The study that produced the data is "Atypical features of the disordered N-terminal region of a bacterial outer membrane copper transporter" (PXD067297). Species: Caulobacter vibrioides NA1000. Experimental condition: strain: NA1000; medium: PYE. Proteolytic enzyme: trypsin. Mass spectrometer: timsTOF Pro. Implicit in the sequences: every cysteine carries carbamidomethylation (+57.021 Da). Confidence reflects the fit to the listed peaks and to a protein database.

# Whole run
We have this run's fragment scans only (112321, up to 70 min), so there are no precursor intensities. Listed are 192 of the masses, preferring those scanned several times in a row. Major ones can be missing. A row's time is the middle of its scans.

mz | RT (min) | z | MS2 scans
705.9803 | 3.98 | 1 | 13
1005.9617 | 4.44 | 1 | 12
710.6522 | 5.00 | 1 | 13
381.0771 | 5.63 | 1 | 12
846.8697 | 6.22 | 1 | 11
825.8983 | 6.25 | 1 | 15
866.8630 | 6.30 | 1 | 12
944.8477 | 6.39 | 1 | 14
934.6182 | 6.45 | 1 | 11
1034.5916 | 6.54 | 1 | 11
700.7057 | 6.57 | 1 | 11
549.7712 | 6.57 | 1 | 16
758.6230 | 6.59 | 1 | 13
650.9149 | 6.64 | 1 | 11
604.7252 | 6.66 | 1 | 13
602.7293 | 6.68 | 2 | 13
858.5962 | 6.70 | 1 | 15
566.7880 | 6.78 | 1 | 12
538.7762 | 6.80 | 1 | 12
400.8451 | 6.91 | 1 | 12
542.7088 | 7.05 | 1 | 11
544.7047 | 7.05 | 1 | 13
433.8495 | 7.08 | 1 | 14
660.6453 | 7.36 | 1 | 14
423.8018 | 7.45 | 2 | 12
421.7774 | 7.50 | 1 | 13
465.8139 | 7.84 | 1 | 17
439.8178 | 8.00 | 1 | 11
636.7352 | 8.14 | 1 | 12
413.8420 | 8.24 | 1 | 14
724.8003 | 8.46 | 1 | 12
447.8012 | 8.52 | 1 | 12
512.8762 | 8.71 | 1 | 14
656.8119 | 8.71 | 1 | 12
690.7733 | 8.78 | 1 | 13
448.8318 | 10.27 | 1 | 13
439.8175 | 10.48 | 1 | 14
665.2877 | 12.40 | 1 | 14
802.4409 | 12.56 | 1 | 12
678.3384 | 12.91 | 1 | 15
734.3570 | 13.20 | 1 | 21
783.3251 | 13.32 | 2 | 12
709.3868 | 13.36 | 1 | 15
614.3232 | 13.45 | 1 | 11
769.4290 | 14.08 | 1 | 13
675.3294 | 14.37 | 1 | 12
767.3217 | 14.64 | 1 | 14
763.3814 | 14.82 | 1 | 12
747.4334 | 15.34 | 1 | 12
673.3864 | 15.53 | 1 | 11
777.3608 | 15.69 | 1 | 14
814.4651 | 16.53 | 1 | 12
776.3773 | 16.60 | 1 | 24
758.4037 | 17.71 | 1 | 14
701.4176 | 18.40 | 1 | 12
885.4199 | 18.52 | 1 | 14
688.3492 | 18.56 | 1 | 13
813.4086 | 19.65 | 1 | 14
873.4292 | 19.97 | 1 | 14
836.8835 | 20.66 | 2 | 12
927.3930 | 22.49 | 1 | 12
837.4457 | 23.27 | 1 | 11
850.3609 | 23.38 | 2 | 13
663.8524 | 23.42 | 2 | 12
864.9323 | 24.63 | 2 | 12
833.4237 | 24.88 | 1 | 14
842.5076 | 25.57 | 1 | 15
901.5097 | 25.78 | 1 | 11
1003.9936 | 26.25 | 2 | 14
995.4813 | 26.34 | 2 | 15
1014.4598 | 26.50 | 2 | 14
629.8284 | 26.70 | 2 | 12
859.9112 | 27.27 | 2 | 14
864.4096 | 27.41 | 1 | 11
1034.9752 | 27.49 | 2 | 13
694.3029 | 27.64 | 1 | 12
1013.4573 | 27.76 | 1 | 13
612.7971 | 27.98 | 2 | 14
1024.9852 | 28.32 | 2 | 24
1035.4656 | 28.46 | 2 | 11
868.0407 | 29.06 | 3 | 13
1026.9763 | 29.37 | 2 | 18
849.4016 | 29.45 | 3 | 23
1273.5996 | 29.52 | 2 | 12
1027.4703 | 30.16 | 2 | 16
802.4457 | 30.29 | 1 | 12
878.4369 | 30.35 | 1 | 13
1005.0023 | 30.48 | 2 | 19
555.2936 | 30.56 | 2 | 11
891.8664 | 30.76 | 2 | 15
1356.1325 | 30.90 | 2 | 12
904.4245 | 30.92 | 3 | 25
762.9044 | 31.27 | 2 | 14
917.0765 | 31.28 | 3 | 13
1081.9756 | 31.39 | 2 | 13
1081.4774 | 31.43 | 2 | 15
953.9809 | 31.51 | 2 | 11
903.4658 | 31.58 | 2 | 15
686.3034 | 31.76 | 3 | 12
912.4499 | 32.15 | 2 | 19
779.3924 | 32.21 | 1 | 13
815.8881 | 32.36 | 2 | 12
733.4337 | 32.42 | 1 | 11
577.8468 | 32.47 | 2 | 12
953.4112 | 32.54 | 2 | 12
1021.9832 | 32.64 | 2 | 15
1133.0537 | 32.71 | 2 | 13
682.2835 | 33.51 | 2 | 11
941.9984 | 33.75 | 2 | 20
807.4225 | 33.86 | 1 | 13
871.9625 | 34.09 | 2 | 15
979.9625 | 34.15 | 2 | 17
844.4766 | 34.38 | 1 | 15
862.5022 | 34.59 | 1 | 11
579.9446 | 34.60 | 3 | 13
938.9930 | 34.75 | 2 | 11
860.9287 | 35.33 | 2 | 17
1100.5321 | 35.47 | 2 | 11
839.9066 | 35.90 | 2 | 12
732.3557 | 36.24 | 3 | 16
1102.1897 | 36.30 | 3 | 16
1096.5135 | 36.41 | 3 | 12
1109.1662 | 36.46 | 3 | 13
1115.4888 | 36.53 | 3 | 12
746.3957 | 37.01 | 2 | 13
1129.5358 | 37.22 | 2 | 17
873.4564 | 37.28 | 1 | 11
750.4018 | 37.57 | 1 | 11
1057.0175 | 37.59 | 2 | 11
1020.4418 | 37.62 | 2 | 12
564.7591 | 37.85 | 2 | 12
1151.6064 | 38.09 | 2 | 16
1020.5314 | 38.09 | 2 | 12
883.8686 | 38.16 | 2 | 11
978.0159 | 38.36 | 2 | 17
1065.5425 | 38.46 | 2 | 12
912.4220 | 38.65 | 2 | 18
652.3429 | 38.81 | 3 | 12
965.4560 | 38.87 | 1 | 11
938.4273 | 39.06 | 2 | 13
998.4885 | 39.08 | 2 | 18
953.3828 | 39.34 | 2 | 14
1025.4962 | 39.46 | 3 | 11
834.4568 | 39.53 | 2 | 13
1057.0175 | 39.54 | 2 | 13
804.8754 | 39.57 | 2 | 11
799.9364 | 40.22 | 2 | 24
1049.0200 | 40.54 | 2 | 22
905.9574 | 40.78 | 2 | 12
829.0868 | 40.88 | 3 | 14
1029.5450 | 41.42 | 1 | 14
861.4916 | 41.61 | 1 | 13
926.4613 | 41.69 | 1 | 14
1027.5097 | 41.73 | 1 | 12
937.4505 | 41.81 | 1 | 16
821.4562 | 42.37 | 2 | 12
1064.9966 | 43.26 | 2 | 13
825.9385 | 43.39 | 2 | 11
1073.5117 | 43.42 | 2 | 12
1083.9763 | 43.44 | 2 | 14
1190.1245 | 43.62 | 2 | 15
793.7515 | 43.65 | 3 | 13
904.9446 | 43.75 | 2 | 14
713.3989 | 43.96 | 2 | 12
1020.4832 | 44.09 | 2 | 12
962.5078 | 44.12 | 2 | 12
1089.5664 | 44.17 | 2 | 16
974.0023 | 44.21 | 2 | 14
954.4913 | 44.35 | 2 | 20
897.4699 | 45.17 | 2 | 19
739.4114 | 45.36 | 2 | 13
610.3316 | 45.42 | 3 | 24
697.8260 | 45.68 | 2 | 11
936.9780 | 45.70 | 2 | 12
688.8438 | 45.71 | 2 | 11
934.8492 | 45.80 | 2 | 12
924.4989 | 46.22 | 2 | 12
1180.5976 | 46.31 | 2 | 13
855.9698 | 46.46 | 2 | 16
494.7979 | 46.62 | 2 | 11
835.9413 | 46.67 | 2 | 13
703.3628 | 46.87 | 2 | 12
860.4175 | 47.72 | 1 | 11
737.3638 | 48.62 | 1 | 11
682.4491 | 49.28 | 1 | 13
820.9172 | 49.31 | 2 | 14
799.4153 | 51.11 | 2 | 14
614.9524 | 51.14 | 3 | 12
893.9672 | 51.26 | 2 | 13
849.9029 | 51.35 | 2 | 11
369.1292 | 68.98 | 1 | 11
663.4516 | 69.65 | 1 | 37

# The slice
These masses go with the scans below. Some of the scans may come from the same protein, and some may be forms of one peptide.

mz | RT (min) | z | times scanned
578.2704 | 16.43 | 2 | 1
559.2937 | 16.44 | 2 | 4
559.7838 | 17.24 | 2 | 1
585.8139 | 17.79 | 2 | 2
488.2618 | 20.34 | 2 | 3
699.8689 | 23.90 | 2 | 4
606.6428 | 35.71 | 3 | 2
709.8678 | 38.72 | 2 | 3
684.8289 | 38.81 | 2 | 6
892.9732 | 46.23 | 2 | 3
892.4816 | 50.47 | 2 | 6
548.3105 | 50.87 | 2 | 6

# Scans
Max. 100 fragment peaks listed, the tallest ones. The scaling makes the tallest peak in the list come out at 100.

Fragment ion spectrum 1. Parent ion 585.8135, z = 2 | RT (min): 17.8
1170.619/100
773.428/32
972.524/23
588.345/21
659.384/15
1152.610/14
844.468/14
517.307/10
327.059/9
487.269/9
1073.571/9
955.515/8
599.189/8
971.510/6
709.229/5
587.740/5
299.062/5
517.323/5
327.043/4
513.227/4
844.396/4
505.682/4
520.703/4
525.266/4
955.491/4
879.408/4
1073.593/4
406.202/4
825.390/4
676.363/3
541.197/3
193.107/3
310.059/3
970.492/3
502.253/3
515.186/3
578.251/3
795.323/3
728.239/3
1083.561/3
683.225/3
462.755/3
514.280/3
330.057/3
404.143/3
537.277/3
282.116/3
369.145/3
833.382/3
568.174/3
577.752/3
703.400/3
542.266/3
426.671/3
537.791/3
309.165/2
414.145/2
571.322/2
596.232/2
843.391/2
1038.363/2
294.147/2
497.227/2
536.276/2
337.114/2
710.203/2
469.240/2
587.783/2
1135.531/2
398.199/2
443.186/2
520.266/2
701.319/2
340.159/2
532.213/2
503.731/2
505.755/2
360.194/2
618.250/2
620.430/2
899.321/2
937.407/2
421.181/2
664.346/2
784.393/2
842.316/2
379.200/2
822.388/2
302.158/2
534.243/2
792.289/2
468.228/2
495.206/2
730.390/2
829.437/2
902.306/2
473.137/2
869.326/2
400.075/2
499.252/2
First choice: PTQANAAAGITR
Reliability: 99%
Ions assigned: 398.199 [b4]; 517.307 [y5]; 571.322 [y6-NH3]; 588.345 [y6]; 659.384 [y7]; 773.428 [y8]; 844.468 [y9]; 955.491 [y10-NH3]; 972.524 [y10]; 1073.571 [y11]; 1170.619 [prec]

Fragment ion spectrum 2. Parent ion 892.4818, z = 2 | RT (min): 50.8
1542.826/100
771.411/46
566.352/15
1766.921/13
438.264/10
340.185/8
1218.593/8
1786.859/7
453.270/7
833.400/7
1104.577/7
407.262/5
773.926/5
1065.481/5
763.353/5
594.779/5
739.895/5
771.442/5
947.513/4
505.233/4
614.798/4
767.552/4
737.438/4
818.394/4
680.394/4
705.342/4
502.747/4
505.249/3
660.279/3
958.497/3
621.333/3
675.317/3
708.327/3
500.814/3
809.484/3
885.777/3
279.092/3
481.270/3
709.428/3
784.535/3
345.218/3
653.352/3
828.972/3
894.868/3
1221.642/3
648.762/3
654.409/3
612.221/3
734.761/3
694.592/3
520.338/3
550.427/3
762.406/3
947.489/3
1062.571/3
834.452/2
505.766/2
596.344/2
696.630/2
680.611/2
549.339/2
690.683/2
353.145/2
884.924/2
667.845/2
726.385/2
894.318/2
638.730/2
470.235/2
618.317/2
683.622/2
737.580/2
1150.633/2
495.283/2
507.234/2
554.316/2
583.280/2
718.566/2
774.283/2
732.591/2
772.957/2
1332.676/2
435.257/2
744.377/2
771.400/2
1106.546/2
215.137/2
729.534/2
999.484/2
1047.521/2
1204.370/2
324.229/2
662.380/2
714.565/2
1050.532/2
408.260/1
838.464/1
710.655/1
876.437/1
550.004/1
First choice: EIPILNGTIQSLSQDR
Reliability: 99%
Ions assigned: 215.137 [a2]; 324.229 [internal IPI]; 340.185 [b3]; 435.257 [b4-H2O]; 453.270 [b4]; 505.233 [y4]; 566.352 [b5]; 618.317 [y5]; 662.380 [b6-H2O]; 680.394 [b6]; 705.342 [y6]; 762.406 [y14-H2O++]; 771.411 [y14++]; 833.400 [y7]; 838.464 [b8]; 1047.521 [y9]; 1062.571 [b10-NH3]; 1104.577 [y10]; 1218.593 [y11]

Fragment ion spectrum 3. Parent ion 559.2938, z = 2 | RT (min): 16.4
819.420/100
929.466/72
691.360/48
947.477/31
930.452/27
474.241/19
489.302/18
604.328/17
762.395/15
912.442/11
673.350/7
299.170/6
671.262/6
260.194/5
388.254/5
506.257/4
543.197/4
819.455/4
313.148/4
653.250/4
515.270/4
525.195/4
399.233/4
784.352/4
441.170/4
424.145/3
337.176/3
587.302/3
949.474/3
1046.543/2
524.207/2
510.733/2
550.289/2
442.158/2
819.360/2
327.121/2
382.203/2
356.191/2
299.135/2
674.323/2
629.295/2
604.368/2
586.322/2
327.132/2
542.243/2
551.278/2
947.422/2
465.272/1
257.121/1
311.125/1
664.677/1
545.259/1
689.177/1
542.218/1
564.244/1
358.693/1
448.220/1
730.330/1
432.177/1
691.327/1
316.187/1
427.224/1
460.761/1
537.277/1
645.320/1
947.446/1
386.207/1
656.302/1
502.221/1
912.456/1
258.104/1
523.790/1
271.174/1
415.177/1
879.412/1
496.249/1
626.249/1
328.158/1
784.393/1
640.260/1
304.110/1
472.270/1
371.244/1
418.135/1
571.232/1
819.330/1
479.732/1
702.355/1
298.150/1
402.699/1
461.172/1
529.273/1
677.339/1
First choice: AVQGASDTQLK
Reliability: 99%
Ions assigned: 257.121 [internal QGA]; 260.194 [y2]; 271.174 [a3]; 299.170 [b3]; 337.176 [y6-H2O++]; 356.191 [b4]; 388.254 [y3]; 399.233 [a5]; 427.224 [b5]; 472.270 [y4-NH3]; 474.241 [y9++]; 489.302 [y4]; 496.249 [b6-H2O]; 550.289 [prec-H2O++]; 586.322 [y5-H2O]; 587.302 [y5-NH3]; 604.328 [y5]; 673.350 [y6-H2O]; 691.360 [y6]; 730.330 [b8]; 762.395 [y7]; 819.420 [y8]; 929.466 [y9-H2O]; 930.452 [y9-NH3]; 947.477 [y9]; 1046.543 [y10]

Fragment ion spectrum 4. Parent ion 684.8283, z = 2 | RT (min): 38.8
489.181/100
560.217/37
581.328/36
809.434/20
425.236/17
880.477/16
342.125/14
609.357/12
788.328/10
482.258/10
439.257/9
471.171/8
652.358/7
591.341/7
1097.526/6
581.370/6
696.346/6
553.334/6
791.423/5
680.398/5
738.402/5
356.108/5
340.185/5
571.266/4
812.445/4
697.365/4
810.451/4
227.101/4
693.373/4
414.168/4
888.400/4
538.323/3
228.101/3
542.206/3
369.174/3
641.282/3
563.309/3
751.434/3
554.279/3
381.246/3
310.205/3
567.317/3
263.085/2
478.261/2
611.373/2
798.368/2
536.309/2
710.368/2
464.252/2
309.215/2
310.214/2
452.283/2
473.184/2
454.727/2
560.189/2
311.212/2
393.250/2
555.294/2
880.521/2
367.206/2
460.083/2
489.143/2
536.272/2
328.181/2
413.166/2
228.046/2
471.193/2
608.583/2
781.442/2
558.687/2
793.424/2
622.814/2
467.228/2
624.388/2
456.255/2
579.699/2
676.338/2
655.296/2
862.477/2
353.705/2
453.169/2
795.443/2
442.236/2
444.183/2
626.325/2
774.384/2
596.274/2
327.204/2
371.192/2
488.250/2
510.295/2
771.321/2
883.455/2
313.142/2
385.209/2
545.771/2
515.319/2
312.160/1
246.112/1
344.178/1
First choice: AAEPLVDIAPEDE
Reliability: 99%
Ions assigned: 227.101 [internal EP]; 263.085 [y2]; 340.185 [internal EPL]; 342.125 [internal PED]; 369.174 [b4]; 413.166 [internal APED]; 425.236 [internal PLVD]; 464.252 [b5-H2O]; 471.171 [y4-H2O]; 482.258 [b5]; 489.181 [y4]; 538.323 [internal PLVDI]; 542.206 [y5-H2O]; 553.334 [a6]; 560.217 [y5]; 563.309 [b6-H2O]; 581.328 [b6]; 609.357 [internal PLVDIA]; 655.296 [y6-H2O]; 696.346 [b7]; 781.442 [a8]; 788.328 [y7]; 791.423 [b8-H2O]; 809.434 [b8]; 862.477 [b9-H2O]; 880.477 [b9]; 1097.526 [y10]

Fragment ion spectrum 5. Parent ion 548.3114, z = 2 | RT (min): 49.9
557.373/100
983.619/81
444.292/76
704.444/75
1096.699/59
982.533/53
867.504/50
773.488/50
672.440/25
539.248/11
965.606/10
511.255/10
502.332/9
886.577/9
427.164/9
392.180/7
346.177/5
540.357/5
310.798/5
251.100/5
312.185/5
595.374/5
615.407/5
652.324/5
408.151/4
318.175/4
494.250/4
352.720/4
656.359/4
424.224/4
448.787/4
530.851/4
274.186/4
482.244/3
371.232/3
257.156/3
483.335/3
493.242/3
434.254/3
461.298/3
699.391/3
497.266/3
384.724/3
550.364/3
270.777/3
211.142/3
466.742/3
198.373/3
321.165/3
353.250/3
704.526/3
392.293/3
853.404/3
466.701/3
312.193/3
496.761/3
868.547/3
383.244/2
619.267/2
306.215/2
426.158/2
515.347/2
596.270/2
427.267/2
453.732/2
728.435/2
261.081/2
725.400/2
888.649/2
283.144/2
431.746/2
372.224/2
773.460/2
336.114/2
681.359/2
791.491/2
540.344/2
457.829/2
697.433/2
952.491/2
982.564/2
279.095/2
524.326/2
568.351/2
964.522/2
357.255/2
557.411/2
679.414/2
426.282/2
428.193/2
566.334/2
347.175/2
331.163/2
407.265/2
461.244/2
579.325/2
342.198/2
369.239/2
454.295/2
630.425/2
First choice: LDYFLGIVR
Reliability: 99%
Ions assigned: 251.100 [internal DY-CO]; 257.156 [y2-NH3]; 274.186 [y2]; 279.095 [internal DY]; 352.720 [y6++]; 392.180 [b3]; 424.224 [internal YFL]; 426.282 [y4-H2O]; 427.267 [y4-NH3]; 434.254 [y7++]; 444.292 [y4]; 511.255 [a4]; 539.248 [b4]; 540.344 [y5-NH3]; 557.373 [y5]; 652.324 [b5]; 704.444 [y6]; 867.504 [y7]; 964.522 [y8-H2O]; 982.533 [y8]
Likely interfering peptide: LPLTGLILTR [z=2] - 211.142 [b2]; 502.332 [y4]; 595.374 [b6]; 672.440 [y6]; 773.488 [y7]; 983.619 [y9]

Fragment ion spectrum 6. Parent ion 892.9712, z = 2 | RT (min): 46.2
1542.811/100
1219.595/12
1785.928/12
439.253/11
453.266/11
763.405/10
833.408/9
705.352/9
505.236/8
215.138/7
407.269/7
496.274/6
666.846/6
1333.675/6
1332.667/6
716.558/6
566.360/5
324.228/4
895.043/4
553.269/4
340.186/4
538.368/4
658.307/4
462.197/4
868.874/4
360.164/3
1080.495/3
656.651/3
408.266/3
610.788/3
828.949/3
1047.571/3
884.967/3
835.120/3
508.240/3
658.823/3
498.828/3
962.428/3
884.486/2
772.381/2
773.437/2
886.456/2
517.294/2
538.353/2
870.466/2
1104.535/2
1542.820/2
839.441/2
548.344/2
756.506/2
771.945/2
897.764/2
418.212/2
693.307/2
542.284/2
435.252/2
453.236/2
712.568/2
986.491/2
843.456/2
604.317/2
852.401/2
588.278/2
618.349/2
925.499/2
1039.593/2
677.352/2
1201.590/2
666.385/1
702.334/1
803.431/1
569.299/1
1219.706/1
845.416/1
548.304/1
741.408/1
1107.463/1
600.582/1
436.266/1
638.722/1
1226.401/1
Compared with scan 2, the neutral mass is about 0.98 Da heavier. The peaks in common include scan 2's b3, b4, b5, y4, y6 and y7. Shifted by that mass: that scan's b8 to 839.441, y11 to 1219.595.
First choice: EIPILN[+0.9840]GTIQSLSQDR
Reliability: 95%
Ions assigned: 215.138 [a2]; 324.228 [internal IPI]; 340.186 [b3]; 418.212 [y3]; 435.252 [b4-H2O]; 439.253 [internal PILN[+0.9840]]; 453.266 [b4]; 496.274 [internal PILN[+0.9840]G]; 505.236 [y4]; 548.344 [b5-H2O]; 566.360 [b5]; 666.846 [y12++]; 705.352 [y6]; 763.405 [y14-NH3++]; 833.408 [y7]; 839.441 [b8]; 1201.590 [y11-H2O]; 1219.595 [y11]; 1332.667 [y12]; 1333.675 [y12 13C]; 1542.811 [y14]

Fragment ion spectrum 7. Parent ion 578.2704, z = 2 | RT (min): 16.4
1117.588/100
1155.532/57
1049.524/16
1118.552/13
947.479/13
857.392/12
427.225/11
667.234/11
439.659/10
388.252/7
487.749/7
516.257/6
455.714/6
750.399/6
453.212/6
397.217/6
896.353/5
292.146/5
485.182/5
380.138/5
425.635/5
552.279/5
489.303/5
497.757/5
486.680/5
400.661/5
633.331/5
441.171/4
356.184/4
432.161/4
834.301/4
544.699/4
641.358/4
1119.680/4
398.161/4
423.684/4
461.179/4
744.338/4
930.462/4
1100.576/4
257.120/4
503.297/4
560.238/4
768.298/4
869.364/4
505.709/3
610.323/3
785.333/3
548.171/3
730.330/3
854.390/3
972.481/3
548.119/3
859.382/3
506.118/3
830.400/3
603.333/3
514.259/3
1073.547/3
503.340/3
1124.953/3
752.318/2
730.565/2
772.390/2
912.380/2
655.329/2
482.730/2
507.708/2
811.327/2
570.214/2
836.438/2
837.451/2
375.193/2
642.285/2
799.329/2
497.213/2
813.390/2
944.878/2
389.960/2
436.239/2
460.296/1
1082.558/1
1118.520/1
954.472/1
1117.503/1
First choice: no peptide assigned

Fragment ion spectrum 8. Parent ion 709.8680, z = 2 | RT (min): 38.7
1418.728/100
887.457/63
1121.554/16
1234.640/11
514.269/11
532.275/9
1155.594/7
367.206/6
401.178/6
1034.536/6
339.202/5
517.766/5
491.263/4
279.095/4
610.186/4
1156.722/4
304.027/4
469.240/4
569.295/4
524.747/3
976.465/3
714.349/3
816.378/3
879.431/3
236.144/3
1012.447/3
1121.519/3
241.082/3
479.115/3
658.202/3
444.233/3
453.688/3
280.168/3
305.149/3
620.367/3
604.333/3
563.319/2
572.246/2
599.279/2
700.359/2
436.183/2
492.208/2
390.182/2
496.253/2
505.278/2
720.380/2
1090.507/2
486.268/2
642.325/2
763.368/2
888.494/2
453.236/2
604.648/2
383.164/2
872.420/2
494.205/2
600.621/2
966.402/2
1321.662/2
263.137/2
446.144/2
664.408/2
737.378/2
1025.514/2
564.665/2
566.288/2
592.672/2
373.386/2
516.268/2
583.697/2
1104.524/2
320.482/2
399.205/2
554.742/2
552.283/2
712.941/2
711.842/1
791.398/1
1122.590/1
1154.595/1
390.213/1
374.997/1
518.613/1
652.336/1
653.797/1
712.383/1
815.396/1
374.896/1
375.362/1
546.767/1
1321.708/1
First choice: PSISFPADLTSQR
Reliability: 99%
Ions assigned: 280.168 [b3-H2O]; 390.213 [y3]; 444.233 [y8++]; 491.263 [y4]; 514.269 [b5-H2O]; 517.766 [y9++]; 532.275 [b5]; 552.283 [y10-H2O++]; 604.333 [y5]; 652.336 [y12-H2O++]; 700.359 [b7]; 815.396 [b8]; 887.457 [y8]; 1034.536 [y9]; 1104.524 [y10-NH3]; 1121.554 [y10]; 1234.640 [y11]; 1321.662 [y12]; 1418.728 [prec]

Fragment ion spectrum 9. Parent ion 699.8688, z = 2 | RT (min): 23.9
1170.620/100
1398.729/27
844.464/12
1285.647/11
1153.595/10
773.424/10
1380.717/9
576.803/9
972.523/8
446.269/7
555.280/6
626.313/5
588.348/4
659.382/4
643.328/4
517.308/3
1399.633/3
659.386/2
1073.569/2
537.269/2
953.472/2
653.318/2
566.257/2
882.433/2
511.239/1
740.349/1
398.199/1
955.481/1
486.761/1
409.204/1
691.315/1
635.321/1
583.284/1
Compared with scan 1, the neutral mass is about 228.11 Da heavier. The peaks in common include scan 1's y5, y6, y7, y8, y9, y10 and y11. Moved by the same mass: that scan's b4 to 626.313 (b6 here).
First choice: LDPTQANAAAGITR
Reliability: 99%
Ions assigned: 398.199 [internal PTQA]; 409.204 [b4-H2O]; 446.269 [y4]; 486.761 [y10++]; 517.308 [y5]; 537.269 [b5-H2O]; 555.280 [b5]; 576.803 [y12-H2O++]; 583.284 [internal PTQANA]; 588.348 [y6]; 626.313 [b6]; 643.328 [y13++]; 659.382 [y7]; 740.349 [b7]; 773.424 [y8]; 844.464 [y9]; 882.433 [b9]; 953.472 [b10]; 955.481 [y10-NH3]; 972.523 [y10]; 1073.569 [y11]; 1153.595 [y12-NH3]; 1170.620 [y12]; 1285.647 [y13]; 1398.729 [prec]

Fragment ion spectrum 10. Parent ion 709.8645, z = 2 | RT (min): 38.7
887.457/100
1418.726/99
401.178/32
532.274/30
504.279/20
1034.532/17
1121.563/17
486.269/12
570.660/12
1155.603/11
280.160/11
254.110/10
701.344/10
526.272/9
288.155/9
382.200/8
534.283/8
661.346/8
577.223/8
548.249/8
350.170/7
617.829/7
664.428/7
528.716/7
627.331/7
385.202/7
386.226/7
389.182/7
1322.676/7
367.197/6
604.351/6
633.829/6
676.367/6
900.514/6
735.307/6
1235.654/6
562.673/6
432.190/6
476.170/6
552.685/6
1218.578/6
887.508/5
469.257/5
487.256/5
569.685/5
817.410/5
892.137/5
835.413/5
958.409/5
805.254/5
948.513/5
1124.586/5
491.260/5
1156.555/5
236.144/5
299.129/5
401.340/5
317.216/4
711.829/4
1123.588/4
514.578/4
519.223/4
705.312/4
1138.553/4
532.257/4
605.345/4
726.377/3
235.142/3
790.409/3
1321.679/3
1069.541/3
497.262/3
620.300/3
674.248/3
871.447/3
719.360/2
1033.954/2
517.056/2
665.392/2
The same precursor as scan 8 and at about the same time. Recurring here: scan 8's b5, y4, y8, y9, y10 and y12.
First choice: PSISFPADLTSQR
Reliability: 99%
Ions assigned: 288.155 [internal SIS]; 367.197 [b4-H2O]; 491.260 [y4]; 532.274 [b5]; 604.351 [y5]; 617.829 [y11++]; 661.346 [y12++]; 719.360 [y6]; 790.409 [y7]; 887.457 [y8]; 1034.532 [y9]; 1121.563 [y10]; 1321.679 [y12]; 1418.726 [prec]

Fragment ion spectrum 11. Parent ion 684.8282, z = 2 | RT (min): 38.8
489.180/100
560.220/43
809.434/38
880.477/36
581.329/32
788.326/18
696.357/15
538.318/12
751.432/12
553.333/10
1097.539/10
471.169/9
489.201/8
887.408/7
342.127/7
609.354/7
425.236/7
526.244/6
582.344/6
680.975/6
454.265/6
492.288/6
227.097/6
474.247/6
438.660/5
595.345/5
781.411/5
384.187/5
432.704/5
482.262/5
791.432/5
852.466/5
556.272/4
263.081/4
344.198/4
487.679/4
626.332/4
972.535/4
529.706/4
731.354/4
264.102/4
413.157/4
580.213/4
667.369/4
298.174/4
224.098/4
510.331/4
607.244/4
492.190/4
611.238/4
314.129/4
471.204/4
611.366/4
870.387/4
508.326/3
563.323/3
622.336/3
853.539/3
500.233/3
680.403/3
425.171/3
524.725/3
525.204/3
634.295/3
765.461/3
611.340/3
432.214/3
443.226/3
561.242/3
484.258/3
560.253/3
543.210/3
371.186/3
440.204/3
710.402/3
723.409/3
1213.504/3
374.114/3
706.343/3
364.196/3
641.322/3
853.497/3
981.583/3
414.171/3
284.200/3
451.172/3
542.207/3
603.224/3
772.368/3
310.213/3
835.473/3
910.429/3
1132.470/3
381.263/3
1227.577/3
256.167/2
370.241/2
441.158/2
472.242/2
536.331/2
The same precursor as scan 4 and at about the same time. Recurring here: scan 4's b6, b7, b8, b9, y4, y5, y7 and y10.
First choice: AAEPLVDIAPEDE
Reliability: 99%
Ions assigned: 310.213 [internal PLV]; 342.127 [internal PED]; 374.114 [y3-H2O]; 425.236 [internal PLVD]; 454.265 [a5]; 471.169 [y4-H2O]; 482.262 [b5]; 489.180 [y4]; 542.207 [y5-H2O]; 553.333 [a6]; 560.220 [y5]; 563.323 [b6-H2O]; 581.329 [b6]; 696.357 [b7]; 788.326 [y7]; 791.432 [b8-H2O]; 809.434 [b8]; 880.477 [b9]; 887.408 [y8]; 1097.539 [y10]

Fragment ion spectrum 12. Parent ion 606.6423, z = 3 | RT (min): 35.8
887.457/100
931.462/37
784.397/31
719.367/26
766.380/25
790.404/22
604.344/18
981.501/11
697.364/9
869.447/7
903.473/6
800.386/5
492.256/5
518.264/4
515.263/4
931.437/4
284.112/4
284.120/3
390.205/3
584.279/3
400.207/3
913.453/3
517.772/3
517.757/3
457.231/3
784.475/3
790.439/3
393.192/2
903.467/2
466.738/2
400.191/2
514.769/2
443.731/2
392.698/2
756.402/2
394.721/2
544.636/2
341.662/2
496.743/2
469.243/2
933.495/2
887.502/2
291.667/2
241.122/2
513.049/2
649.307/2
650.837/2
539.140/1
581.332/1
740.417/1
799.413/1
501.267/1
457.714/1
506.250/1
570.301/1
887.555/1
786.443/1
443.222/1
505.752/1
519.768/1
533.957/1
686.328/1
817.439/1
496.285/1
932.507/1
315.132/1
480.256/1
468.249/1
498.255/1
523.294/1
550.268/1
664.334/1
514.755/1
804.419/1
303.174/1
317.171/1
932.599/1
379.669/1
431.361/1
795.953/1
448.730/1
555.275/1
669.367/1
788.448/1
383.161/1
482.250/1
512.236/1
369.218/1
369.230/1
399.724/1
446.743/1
Relative to scan 8, the neutral mass is about 399.18 Da heavier. Recurring here: that scan's y3, y5, y8 and y9++. Moved by the same mass: scan 8's b5 to 931.462 (b8 here).
First choice: DQRPSISFPADLTSQR
Reliability: 99%
Ions assigned: 303.174 [y2]; 383.161 [b3-NH3]; 390.205 [y3]; 392.698 [b7++]; 400.191 [b3]; 457.231 [b8-H2O++]; 457.714 [b8-NH3++]; 498.255 [internal PADLT]; 505.752 [b9-H2O++]; 506.250 [b9-NH3++]; 514.755 [b9++]; 517.772 [y9++]; 584.279 [b5]; 604.344 [y5]; 664.334 [b12++]; 669.367 [a6]; 697.364 [b6]; 719.367 [y6]; 756.402 [a7]; 766.380 [b7-H2O]; 784.397 [b7]; 790.404 [y7]; 869.447 [y8-H2O]; 887.457 [y8]; 903.467 [a8]; 913.453 [b8-H2O]; 931.462 [b8]

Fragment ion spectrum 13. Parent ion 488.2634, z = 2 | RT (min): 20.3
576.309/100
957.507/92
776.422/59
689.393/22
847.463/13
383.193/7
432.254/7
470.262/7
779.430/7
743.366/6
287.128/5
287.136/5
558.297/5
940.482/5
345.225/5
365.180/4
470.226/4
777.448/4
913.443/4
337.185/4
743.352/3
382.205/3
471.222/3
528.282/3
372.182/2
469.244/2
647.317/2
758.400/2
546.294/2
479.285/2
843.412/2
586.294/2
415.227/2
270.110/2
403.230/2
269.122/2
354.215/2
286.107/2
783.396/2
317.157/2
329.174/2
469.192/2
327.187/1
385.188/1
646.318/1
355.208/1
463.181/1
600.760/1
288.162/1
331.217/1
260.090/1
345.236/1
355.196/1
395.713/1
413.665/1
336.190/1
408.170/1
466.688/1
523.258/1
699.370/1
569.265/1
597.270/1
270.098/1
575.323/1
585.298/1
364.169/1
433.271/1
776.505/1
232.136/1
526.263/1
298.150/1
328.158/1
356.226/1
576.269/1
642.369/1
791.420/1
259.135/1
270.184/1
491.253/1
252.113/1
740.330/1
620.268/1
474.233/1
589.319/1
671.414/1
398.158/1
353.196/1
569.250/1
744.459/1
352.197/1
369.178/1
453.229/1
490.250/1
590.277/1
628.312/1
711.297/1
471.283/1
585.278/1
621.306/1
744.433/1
First choice: QASLSGSIGR
Reliability: 99%
Ions assigned: 232.136 [y2]; 259.135 [a3]; 269.122 [b3-H2O]; 270.110 [b3-NH3]; 287.136 [b3]; 336.190 [y7-H2O++]; 345.225 [y3]; 382.205 [b4-H2O]; 383.193 [b4-NH3]; 415.227 [y4-NH3]; 432.254 [y4]; 469.244 [b5-H2O]; 470.226 [b5-NH3]; 526.263 [b6-H2O]; 558.297 [y6-H2O]; 576.309 [y6]; 689.393 [y7]; 758.400 [y8-H2O]; 776.422 [y8]; 783.396 [b9-H2O]; 847.463 [y9]

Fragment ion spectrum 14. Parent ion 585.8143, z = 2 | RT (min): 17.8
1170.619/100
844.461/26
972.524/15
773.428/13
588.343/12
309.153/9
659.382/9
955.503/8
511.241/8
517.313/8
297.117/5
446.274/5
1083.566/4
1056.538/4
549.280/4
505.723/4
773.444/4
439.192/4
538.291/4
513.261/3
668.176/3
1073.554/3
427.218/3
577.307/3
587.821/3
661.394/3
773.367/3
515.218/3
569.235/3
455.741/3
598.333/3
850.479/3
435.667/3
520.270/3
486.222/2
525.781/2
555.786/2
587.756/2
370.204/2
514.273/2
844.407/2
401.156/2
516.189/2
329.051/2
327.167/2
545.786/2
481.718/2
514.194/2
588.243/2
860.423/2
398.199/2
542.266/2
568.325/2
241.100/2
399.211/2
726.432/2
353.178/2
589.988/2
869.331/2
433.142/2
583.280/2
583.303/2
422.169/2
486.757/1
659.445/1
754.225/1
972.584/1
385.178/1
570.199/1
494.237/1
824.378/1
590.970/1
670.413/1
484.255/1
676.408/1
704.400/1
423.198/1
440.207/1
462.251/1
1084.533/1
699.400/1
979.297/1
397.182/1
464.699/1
Same precursor as scan 1 and at about the same time. Recurring here: scan 1's b4, y5, y6, y7, y8, y9, y10 and y11.
First choice: PTQANAAAGITR
Reliability: 99%
Ions assigned: 309.153 [b3-H2O]; 327.167 [b3]; 398.199 [b4]; 446.274 [y4]; 486.757 [y10++]; 494.237 [b5-H2O]; 517.313 [y5]; 577.307 [prec-NH3++]; 583.280 [b6]; 588.343 [y6]; 659.382 [y7]; 773.428 [y8]; 844.461 [y9]; 955.503 [y10-NH3]; 972.524 [y10]; 1056.538 [y11-NH3]; 1073.554 [y11]; 1170.619 [prec]

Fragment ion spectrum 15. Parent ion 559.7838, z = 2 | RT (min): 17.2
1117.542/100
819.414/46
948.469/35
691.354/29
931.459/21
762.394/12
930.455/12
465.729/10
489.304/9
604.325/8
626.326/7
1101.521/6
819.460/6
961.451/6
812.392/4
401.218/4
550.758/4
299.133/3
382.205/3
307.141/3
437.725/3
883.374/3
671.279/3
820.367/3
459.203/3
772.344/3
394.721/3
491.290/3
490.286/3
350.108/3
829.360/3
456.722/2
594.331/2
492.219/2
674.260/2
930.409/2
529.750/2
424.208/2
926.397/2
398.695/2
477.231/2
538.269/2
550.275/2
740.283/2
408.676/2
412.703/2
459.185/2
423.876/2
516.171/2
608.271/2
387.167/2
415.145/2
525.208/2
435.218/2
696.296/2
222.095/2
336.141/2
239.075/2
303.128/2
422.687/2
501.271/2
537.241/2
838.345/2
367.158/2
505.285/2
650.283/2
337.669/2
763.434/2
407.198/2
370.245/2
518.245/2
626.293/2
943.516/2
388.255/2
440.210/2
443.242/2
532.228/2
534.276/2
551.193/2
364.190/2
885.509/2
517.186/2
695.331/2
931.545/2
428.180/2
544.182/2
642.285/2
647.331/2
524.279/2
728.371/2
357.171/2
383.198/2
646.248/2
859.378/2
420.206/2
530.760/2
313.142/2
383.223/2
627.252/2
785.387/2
Against scan 3, this peptide measures about 0.98 Da heavier. Shared peaks include scan 3's y3, y4, y5, y6, y7 and y8. Moved by the same mass: scan 3's b4 to 357.171, y9 to 948.469.
First choice: AVQ[+0.9840]GASDTQLK
Reliability: 99%
Ions assigned: 337.669 [y6-NH3++]; 357.171 [b4]; 370.245 [y3-H2O]; 388.255 [y3]; 465.729 [y9-H2O++]; 489.304 [y4]; 524.279 [y10++]; 604.325 [y5]; 691.354 [y6]; 762.394 [y7]; 819.414 [y8]; 859.378 [b9]; 930.455 [y9-H2O]; 948.469 [y9]

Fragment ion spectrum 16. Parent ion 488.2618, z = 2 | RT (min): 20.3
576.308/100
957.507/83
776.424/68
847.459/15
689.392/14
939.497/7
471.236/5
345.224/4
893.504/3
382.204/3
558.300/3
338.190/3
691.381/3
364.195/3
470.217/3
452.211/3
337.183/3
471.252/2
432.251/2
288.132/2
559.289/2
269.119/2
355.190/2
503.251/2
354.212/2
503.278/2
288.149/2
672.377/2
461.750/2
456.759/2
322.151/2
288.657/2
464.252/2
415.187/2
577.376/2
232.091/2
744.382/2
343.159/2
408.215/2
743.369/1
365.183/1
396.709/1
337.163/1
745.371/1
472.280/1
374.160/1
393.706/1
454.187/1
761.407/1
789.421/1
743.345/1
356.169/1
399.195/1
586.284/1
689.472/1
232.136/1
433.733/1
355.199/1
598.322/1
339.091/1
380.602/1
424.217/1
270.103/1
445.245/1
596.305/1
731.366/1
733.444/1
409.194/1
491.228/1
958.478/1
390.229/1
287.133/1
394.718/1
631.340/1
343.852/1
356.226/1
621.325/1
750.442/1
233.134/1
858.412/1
Same precursor as scan 13 and at about the same time. Shared peaks include that scan's b3, y2, y3, y4, y6, y7, y8 and y9.
First choice: QASLSGSIGR
Reliability: 99%
Ions assigned: 232.091 [internal SGS]; 232.136 [y2]; 269.119 [b3-H2O]; 270.103 [b3-NH3]; 287.133 [b3]; 288.657 [y6++]; 345.224 [y3]; 382.204 [b4-H2O]; 432.251 [y4]; 470.217 [b5-NH3]; 558.300 [y6-H2O]; 559.289 [y6-NH3]; 576.308 [y6]; 689.392 [y7]; 744.382 [b8]; 776.424 [y8]; 847.459 [y9]

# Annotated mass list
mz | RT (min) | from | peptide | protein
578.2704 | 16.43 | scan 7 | unlabelled | -
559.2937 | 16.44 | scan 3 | AVQGASDTQLK | rsaE
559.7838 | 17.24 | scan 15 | AVQ[+0.9840]GASDTQLK | rsaE
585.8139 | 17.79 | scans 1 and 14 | PTQANAAAGITR | rsaE
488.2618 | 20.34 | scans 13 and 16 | QASLSGSIGR | rsaE
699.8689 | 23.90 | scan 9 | LDPTQANAAAGITR | rsaE
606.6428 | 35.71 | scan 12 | DQRPSISFPADLTSQR | rsaE
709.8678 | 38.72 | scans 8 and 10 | PSISFPADLTSQR | rsaE
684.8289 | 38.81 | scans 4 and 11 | AAEPLVDIAPEDE | rsaE
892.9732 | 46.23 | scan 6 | EIPILN[+0.9840]GTIQSLSQDR | rsaE
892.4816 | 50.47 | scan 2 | EIPILNGTIQSLSQDR | rsaE
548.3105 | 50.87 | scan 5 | LDYFLGIVR | rsaE

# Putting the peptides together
- Scans 1, 2, 3, 4, 5, 6, 8, 9, 10, 11, 12, 13, 14, 15 and 16: 9 peptides of Membrane fusion protein (MFP) family protein (rsaE, A0A0H3C6E1). These scans cover residues 87-100, 118-133, 219-228, 236-246, 310-322, 355-370 and 378-386 of its 436 residues.